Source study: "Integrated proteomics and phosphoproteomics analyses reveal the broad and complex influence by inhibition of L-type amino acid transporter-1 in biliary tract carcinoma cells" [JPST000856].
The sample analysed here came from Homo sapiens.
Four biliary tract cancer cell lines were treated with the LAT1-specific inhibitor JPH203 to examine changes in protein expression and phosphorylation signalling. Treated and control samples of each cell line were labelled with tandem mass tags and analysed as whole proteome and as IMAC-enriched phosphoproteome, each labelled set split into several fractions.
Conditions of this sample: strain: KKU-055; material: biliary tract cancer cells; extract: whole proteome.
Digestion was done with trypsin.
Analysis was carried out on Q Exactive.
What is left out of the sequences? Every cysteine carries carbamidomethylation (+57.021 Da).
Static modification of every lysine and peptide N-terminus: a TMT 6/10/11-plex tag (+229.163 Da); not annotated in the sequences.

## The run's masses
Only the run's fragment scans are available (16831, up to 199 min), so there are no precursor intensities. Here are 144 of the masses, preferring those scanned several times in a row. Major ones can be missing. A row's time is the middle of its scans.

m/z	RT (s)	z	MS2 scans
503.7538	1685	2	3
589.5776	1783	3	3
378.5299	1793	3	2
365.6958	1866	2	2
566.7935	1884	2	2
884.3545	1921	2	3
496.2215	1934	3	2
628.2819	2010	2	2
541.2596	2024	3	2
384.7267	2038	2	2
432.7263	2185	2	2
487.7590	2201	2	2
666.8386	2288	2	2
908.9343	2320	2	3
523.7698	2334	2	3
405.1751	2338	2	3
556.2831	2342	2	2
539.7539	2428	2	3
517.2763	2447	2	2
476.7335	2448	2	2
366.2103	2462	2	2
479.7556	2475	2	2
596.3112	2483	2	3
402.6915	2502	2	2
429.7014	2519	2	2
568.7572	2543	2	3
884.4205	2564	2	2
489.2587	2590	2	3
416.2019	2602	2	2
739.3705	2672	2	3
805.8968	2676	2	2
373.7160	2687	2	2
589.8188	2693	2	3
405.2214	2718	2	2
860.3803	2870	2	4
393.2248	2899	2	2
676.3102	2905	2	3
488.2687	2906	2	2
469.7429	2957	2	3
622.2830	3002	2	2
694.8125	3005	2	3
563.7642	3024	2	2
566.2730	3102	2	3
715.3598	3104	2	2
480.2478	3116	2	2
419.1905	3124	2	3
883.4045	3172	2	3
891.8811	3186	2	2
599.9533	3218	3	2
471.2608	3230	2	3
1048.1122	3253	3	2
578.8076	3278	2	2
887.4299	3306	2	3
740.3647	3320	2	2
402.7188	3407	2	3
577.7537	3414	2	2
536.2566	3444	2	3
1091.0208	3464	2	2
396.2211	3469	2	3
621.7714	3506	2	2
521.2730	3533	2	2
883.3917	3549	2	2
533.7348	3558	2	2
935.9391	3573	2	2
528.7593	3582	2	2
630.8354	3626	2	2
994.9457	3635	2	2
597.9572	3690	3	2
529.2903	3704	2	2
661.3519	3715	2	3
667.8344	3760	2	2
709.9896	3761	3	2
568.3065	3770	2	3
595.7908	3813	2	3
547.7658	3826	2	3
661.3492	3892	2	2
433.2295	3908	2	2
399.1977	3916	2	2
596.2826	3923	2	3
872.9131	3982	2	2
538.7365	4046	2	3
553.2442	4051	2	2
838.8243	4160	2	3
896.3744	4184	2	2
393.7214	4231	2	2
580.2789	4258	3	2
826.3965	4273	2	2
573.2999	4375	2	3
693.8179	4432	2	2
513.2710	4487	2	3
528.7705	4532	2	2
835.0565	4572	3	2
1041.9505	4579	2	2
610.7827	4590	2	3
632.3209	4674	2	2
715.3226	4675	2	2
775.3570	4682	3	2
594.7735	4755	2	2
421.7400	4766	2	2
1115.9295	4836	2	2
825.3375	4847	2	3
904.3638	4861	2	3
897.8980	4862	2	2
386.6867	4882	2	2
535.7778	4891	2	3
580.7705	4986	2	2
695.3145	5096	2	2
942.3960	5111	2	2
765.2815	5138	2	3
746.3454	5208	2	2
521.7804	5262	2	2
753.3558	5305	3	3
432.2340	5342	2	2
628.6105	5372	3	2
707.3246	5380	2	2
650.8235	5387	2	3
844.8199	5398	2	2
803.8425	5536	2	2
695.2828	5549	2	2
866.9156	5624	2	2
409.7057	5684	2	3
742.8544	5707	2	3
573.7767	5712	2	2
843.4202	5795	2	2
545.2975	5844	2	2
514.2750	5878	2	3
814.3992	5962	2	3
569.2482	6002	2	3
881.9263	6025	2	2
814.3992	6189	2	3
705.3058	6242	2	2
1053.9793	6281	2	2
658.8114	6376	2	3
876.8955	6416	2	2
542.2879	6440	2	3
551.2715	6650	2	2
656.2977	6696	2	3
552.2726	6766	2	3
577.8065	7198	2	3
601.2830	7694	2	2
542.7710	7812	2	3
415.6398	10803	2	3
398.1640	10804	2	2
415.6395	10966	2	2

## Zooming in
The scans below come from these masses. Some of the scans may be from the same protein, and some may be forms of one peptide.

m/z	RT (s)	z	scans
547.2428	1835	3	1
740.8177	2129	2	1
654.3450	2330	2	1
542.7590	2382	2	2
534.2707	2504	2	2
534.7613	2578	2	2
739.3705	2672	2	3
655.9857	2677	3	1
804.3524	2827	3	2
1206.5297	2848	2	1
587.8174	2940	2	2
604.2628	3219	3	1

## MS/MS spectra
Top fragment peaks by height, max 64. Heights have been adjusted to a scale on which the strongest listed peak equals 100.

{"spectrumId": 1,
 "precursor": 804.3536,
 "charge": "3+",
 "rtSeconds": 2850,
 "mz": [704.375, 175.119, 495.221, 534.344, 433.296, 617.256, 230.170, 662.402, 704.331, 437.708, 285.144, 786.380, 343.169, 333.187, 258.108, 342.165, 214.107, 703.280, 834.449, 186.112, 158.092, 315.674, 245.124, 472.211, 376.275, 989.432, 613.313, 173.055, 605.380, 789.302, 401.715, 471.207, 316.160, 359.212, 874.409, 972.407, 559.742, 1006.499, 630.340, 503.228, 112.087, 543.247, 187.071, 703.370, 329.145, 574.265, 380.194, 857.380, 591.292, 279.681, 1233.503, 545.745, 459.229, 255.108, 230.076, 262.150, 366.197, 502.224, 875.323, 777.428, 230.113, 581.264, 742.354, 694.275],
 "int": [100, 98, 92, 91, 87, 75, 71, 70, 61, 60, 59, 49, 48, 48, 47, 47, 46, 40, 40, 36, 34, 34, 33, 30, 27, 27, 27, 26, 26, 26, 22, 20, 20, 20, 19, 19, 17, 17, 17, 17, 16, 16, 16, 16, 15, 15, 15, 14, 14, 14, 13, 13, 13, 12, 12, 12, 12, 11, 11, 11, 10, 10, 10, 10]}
Putative peptide: ERDEDDEDGDGDGDGATGK (almost certain)
Labelled peaks: [(376.275, "y1"), (433.296, "y2"), (534.344, "y3"), (605.380, "y4"), (662.402, "y5"), (777.428, "y6"), (834.449, "y7"), (1006.499, "y9"), (359.212, "b1"), (630.340, "b3"), (315.674, "b3++"), (380.194, "b4++"), (874.409, "b5"), (437.708, "b5++"), (989.432, "b6"), (495.221, "b6++"), (559.742, "b7++"), (1233.503, "b8"), (617.256, "b8++"), (703.280, "b10++"), (789.302, "b12++"), (875.323, "b14++"), (581.264, "y11-NH3++"), (613.313, "b3-NH3"), (742.354, "b4-NH3"), (857.380, "b5-NH3"), (972.407, "b6-NH3"), (694.275, "b10-H2O++"), (173.055, "int DG"), (230.076, "int GDG"), (230.113, "int GAT"), (112.087, "imm(R-NH3)"), (230.170, "cleaved tag")]

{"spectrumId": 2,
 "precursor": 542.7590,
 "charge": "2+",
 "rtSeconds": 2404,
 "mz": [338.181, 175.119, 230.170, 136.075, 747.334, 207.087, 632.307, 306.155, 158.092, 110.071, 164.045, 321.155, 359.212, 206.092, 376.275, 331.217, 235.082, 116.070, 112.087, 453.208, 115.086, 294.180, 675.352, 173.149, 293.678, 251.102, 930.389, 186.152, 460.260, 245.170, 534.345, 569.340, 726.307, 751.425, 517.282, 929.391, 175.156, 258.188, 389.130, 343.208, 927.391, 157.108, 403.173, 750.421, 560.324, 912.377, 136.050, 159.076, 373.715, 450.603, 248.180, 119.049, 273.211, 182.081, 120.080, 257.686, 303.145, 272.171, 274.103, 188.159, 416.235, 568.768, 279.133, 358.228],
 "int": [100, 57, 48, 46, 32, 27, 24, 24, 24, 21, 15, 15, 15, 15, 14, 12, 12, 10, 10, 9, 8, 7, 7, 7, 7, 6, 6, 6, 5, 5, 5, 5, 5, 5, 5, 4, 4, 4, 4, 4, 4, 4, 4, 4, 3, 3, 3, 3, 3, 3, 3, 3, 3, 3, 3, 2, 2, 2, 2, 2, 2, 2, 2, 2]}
Putative peptide: ETGDDYR (almost certain)
Labelled peaks: [(175.119, "y1"), (338.181, "y2"), (453.208, "y3"), (726.307, "y6"), (359.212, "b1"), (460.260, "b2"), (517.282, "b3"), (632.307, "b4"), (747.334, "b5"), (157.108, "y1-H2O"), (158.092, "y1-NH3"), (321.155, "y2-NH3"), (331.217, "a1"), (159.076, "int TG"), (274.103, "int TGD"), (389.130, "int TGDD"), (112.087, "imm(R-NH3)"), (136.075, "imm(Y)"), (230.170, "cleaved tag")]

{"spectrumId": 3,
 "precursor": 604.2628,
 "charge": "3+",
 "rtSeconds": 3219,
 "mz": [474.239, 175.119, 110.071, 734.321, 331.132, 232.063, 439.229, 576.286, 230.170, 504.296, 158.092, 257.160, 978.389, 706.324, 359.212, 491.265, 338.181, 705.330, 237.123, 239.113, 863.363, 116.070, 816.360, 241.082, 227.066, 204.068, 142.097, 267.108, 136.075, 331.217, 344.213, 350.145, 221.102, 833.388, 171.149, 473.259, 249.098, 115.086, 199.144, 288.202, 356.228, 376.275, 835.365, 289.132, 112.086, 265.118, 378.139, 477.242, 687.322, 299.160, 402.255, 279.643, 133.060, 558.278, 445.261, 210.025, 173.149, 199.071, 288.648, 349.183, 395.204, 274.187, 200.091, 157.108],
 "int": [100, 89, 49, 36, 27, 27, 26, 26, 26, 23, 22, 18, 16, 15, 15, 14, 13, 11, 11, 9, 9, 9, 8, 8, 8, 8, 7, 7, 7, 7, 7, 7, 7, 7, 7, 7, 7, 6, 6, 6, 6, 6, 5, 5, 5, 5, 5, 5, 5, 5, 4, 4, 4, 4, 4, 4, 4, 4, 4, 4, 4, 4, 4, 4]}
Putative peptide: EDMEEDQEHTYR (almost certain)
Labelled peaks: [(175.119, "y1"), (338.181, "y2"), (439.229, "y3"), (576.286, "y4"), (288.648, "y4++"), (705.330, "y5"), (833.388, "y6"), (359.212, "b1"), (474.239, "b2"), (734.321, "b4"), (863.363, "b5"), (978.389, "b6"), (157.108, "y1-H2O"), (158.092, "y1-NH3"), (558.278, "y4-H2O"), (279.643, "y4-H2O++"), (687.322, "y5-H2O"), (816.360, "y6-NH3"), (331.217, "a1"), (706.324, "a4"), (835.365, "a5"), (221.102, "int HT-H2O"), (237.123, "int TY-CO"), (239.113, "int HT"), (249.098, "int EH-H2O"), (265.118, "int TY"), (267.108, "int EH"), (110.071, "imm(H)"), (112.086, "imm(R-NH3)"), (136.075, "imm(Y)"), (230.170, "cleaved tag")]

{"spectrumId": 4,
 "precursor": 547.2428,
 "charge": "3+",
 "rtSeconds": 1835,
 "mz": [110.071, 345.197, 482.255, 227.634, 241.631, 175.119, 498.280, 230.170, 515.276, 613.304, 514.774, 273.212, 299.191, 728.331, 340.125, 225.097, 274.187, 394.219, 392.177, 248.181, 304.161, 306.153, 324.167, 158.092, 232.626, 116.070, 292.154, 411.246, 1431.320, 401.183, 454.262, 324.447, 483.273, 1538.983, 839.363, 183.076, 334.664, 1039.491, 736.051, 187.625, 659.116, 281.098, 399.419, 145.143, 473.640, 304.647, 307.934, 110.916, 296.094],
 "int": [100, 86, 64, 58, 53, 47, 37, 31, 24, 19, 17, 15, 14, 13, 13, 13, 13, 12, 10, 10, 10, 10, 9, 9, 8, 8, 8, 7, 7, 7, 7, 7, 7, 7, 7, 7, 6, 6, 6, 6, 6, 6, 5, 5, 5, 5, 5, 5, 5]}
Putative peptide: N[Deamidated]HEGDEDDSHVR (almost certain)
Labelled peaks: [(175.119, "y1"), (274.187, "y2"), (411.246, "y3"), (498.280, "y4"), (613.304, "y5"), (728.331, "y6"), (345.197, "b1"), (482.255, "b2"), (241.631, "b2++"), (306.153, "b3++"), (334.664, "b4++"), (392.177, "b5++"), (158.092, "y1-NH3"), (394.219, "y3-NH3"), (839.363, "y7-H2O"), (232.626, "b2-H2O++"), (454.262, "a2"), (225.097, "int SH"), (324.167, "int SHV"), (340.125, "int DSH"), (110.071, "imm(H)"), (230.170, "cleaved tag")]

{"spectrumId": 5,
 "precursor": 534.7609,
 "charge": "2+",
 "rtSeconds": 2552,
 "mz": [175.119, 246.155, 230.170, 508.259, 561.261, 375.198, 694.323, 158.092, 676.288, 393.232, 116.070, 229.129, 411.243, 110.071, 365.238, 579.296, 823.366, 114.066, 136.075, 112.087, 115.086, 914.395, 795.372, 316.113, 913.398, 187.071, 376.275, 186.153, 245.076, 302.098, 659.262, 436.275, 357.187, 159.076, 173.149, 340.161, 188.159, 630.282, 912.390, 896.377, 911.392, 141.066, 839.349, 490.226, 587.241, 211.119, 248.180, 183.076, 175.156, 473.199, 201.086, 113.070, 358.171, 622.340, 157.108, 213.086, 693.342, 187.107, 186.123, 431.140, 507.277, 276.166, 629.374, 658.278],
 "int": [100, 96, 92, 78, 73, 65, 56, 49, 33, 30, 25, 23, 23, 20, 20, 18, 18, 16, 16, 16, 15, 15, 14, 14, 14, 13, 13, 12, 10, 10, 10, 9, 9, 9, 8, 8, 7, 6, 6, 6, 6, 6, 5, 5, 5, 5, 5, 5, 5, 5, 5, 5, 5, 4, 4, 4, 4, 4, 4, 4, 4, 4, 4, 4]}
Putative peptide: YN[Deamidated]ADEAR (almost certain)
Labelled peaks: [(175.119, "y1"), (246.155, "y2"), (375.198, "y3"), (490.226, "y4"), (561.261, "y5"), (676.288, "y6"), (393.232, "b1"), (508.259, "b2"), (579.296, "b3"), (694.323, "b4"), (823.366, "b5"), (157.108, "y1-H2O"), (158.092, "y1-NH3"), (229.129, "y2-NH3"), (357.187, "y3-H2O"), (358.171, "y3-NH3"), (473.199, "y4-NH3"), (658.278, "y6-H2O"), (659.262, "y6-NH3"), (365.238, "a1"), (795.372, "a5"), (159.076, "int N[Deamidated]A-CO"), (183.076, "int EA-H2O"), (187.071, "int N[Deamidated]A"), (201.086, "int EA"), (245.076, "int DE"), (302.098, "int N[Deamidated]AD"), (316.113, "int ADE"), (431.140, "int N[Deamidated]ADE"), (112.087, "imm(R-NH3)"), (136.075, "imm(Y)"), (230.170, "cleaved tag")]

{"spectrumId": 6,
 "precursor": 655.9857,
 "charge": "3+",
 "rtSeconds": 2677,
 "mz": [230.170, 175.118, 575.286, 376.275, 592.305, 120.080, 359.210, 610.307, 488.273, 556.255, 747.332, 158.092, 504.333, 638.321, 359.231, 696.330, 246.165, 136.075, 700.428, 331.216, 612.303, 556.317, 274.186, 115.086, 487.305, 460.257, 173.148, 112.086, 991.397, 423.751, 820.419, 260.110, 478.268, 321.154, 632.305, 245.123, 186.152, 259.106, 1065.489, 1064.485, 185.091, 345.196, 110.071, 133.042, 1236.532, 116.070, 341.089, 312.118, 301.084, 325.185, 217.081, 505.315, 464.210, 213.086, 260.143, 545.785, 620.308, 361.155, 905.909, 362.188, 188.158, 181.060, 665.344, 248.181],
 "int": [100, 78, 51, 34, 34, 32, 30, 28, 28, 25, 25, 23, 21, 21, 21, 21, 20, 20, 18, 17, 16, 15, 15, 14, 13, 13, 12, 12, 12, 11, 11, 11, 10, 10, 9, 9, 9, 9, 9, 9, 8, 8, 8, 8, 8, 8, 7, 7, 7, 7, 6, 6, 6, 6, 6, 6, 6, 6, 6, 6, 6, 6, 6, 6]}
Putative peptide: ETN[Deamidated]GN[Deamidated]EDEEGRQK (almost certain)
Labelled peaks: [(376.275, "y1"), (504.333, "y2"), (359.231, "y4++"), (423.751, "y5++"), (488.273, "y6++"), (545.785, "y7++"), (610.307, "y8++"), (696.330, "y10++"), (359.210, "b1"), (460.257, "b2"), (575.286, "b3"), (632.305, "b4"), (747.332, "b5"), (991.397, "b7"), (487.305, "y2-NH3"), (700.428, "y4-NH3"), (331.216, "a1"), (112.086, "imm(R-NH3)"), (230.170, "cleaved tag")]

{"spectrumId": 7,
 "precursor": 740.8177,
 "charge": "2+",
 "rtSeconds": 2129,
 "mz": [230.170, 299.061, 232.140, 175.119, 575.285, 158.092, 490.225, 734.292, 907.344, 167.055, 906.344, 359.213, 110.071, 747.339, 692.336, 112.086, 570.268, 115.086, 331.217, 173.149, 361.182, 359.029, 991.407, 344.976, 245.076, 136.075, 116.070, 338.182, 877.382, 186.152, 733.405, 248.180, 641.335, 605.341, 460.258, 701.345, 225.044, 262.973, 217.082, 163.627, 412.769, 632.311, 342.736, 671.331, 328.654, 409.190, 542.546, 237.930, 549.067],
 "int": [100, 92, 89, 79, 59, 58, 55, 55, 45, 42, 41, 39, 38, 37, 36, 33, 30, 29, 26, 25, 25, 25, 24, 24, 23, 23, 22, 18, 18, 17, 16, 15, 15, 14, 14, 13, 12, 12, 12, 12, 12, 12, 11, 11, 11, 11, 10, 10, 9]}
Against scan 6, this peptide measures about 485.31 Da lighter. The peaks in common include that scan's b1, b2, b3, b4, b5 and b7.
Putative peptide: ETN[Deamidated]GN[Deamidated]EDEEGR (almost certain)
Labelled peaks: [(175.119, "y1"), (232.140, "y2"), (361.182, "y3"), (490.225, "y4"), (734.292, "y6"), (906.344, "y8"), (359.213, "b1"), (460.258, "b2"), (575.285, "b3"), (632.311, "b4"), (747.339, "b5"), (991.407, "b7"), (158.092, "y1-NH3"), (331.217, "a1"), (217.082, "int TN[Deamidated]"), (245.076, "int N[Deamidated]E"), (112.086, "imm(R-NH3)"), (230.170, "cleaved tag"), (907.344, "y8 isotope")]

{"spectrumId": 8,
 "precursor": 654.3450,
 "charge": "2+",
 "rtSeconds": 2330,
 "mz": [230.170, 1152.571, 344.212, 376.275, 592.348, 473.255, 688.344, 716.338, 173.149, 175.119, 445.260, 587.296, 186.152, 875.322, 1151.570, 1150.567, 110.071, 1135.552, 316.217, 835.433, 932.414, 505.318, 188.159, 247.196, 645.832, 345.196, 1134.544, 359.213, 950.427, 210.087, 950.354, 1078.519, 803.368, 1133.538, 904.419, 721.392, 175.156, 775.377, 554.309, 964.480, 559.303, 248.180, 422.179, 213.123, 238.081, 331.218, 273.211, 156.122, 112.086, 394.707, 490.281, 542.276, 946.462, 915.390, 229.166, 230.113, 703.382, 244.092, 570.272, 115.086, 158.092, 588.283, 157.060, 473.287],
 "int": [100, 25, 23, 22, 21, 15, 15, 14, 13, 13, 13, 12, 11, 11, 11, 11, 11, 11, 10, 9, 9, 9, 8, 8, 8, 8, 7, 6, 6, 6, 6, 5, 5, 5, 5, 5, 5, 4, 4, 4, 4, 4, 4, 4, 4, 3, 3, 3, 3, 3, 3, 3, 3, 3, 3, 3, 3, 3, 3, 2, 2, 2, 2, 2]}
Putative peptide: NENESEK (almost certain)
Labelled peaks: [(376.275, "y1"), (505.318, "y2"), (592.348, "y3"), (721.392, "y4"), (835.433, "y5"), (964.480, "y6"), (344.212, "b1"), (473.255, "b2"), (587.296, "b3"), (716.338, "b4"), (803.368, "b5"), (932.414, "b6"), (703.382, "y4-H2O"), (946.462, "y6-H2O"), (570.272, "b3-NH3"), (915.390, "b6-NH3"), (316.217, "a1"), (445.260, "a2"), (559.303, "a3"), (688.344, "a4"), (775.377, "a5"), (904.419, "a6"), (645.832, "parent-NH3++"), (230.170, "cleaved tag")]

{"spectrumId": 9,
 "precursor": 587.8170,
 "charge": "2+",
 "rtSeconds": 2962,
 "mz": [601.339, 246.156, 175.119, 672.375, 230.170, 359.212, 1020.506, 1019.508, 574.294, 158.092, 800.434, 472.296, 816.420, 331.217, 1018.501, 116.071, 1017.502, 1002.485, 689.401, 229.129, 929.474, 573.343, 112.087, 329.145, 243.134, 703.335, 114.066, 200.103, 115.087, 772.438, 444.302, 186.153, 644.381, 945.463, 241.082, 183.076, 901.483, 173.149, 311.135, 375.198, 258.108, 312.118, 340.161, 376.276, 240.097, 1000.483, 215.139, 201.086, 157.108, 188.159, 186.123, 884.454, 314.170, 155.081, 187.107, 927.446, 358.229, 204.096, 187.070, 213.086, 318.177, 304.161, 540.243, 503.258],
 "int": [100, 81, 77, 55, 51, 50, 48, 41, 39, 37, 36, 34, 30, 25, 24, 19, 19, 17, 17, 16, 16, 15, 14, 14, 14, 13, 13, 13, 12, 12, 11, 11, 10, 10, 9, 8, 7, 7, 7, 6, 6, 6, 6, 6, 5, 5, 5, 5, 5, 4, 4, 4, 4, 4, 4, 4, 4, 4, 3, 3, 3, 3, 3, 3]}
Putative peptide: ELEAQEAR (almost certain)
Labelled peaks: [(175.119, "y1"), (246.156, "y2"), (375.198, "y3"), (503.258, "y4"), (574.294, "y5"), (703.335, "y6"), (816.420, "y7"), (359.212, "b1"), (472.296, "b2"), (601.339, "b3"), (672.375, "b4"), (800.434, "b5"), (929.474, "b6"), (157.108, "y1-H2O"), (158.092, "y1-NH3"), (229.129, "y2-NH3"), (331.217, "a1"), (444.302, "a2"), (573.343, "a3"), (644.381, "a4"), (772.438, "a5"), (901.483, "a6"), (183.076, "int EA-H2O"), (200.103, "int AQ"), (201.086, "int EA"), (215.139, "int LE-CO"), (240.097, "int QE-H2O"), (243.134, "int LE"), (258.108, "int QE"), (311.135, "int EAQ-H2O"), (314.170, "int LEA"), (329.145, "int EAQ"), (112.087, "imm(R-NH3)"), (230.170, "cleaved tag")]

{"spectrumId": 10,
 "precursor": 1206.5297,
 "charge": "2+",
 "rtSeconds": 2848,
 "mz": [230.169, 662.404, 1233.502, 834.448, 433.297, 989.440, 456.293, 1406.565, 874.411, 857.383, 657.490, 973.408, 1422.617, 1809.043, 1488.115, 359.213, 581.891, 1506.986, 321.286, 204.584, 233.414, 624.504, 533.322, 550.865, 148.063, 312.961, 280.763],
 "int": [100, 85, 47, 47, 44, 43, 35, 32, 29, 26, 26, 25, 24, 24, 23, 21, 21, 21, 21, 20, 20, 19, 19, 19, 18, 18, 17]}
Putative peptide: ERDEDDEDGDGDGDGATGK at M+1 (highly likely)
Labelled peaks: [(433.297, "y2"), (662.404, "y5"), (834.448, "y7"), (1422.617, "y13"), (359.213, "b1"), (874.411, "b5"), (989.440, "b6"), (1233.502, "b8"), (857.383, "b5-NH3"), (230.169, "cleaved tag")]

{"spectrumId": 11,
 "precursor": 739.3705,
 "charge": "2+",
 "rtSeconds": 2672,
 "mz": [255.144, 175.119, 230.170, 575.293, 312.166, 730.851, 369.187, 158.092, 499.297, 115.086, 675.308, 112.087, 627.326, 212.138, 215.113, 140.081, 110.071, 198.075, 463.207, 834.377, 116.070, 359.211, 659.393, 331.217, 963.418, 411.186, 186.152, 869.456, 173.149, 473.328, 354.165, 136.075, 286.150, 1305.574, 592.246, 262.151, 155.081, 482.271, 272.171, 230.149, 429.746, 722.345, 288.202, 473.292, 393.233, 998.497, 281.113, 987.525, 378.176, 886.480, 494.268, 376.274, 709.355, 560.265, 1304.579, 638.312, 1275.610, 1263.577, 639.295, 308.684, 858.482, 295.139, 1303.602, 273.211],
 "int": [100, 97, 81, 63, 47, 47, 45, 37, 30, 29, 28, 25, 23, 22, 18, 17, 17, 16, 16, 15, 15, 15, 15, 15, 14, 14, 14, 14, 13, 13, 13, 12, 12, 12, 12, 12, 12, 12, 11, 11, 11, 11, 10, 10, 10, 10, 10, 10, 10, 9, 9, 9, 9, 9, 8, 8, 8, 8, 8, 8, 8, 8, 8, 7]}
Putative peptide: ERELEECQR (almost certain)
Labelled peaks: [(175.119, "y1"), (463.207, "y3"), (592.246, "y4"), (834.377, "y6"), (963.418, "y7"), (560.265, "y8++"), (359.211, "b1"), (886.480, "b5"), (1303.602, "b8"), (158.092, "y1-NH3"), (286.150, "y2-NH3"), (627.326, "b3-NH3"), (869.456, "b5-NH3"), (998.497, "b6-NH3"), (331.217, "a1"), (858.482, "a5"), (1275.610, "a8"), (730.851, "parent-NH3++"), (112.087, "imm(R-NH3)"), (230.170, "cleaved tag")]

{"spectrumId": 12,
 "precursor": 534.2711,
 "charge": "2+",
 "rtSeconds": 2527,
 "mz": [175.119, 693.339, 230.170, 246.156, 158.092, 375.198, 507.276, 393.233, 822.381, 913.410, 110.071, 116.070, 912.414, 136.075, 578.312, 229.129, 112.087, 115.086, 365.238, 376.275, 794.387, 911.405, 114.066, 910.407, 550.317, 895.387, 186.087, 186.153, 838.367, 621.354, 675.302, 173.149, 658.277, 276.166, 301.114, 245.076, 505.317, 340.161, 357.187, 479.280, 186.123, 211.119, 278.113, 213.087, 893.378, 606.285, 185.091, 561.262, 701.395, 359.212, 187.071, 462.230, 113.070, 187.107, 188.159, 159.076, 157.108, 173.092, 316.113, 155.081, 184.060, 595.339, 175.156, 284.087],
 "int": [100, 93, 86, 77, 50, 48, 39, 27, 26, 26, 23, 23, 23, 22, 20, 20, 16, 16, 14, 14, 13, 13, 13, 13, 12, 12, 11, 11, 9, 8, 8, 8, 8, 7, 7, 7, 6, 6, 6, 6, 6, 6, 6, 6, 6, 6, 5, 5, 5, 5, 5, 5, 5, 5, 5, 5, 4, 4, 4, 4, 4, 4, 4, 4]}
Compared with scan 5, this peptide measures about 0.98 Da lighter. Recurring here: scan 5's b1, y1, y2, y3 and y5. Shifted by that mass: scan 5's b2 to 507.276, b3 to 578.312, b4 to 693.339, b5 to 822.381, y6 to 675.302.
Putative peptide: YNADEAR (almost certain)
Labelled peaks: [(175.119, "y1"), (246.156, "y2"), (375.198, "y3"), (561.262, "y5"), (675.302, "y6"), (393.233, "b1"), (507.276, "b2"), (578.312, "b3"), (693.339, "b4"), (822.381, "b5"), (157.108, "y1-H2O"), (158.092, "y1-NH3"), (229.129, "y2-NH3"), (357.187, "y3-H2O"), (658.277, "y6-NH3"), (365.238, "a1"), (479.280, "a2"), (550.317, "a3"), (794.387, "a5"), (159.076, "int AD-CO"), (186.087, "int NA"), (187.071, "int AD"), (245.076, "int DE"), (301.114, "int NAD"), (316.113, "int ADE"), (112.087, "imm(R-NH3)"), (136.075, "imm(Y)"), (230.170, "cleaved tag")]

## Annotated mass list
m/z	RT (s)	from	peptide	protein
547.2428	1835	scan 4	N[Deamidated]HEGDEDDSHVR	STUB1
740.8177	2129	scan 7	ETN[Deamidated]GN[Deamidated]EDEEGR	DDX23
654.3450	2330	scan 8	NENESEK	EIF1AY (or a close relative)
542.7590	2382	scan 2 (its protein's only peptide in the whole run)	ETGDDYR	DCPS (rests on one peptide)
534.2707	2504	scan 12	YNADEAR	EIF1AY (or a close relative)
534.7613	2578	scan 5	YN[Deamidated]ADEAR	EIF1AY (or a close relative)
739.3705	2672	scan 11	ERELEECQR	STUB1
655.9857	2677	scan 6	ETN[Deamidated]GN[Deamidated]EDEEGRQK	DDX23
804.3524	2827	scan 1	ERDEDDEDGDGDGDGATGK	METAP2
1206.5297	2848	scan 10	ERDEDDEDGDGDGDGATGK at M+1	METAP2
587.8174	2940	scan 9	ELEAQEAR	PAF1
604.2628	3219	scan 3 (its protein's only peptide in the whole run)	EDMEEDQEHTYR	TM9SF4 (rests on one peptide)

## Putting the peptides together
- Scans 4 and 11: 2 peptides of E3 ubiquitin-protein ligase CHIP (STUB1, Q9UNE7). These scans cover residues 174-194 of its 303 residues.
- Scans 5, 8 and 12: 2 peptides of Eukaryotic translation initiation factor 1A, Y-chromosomal (EIF1AY, O14602). These scans cover residues 17-23 and 95-101 of its 144 residues. Each could also come from a close relative.
- Scans 6 and 7: 2 peptides of Probable ATP-dependent RNA helicase DDX23 (DDX23, Q9BUQ8). These scans cover residues 224-236 of its 820 residues.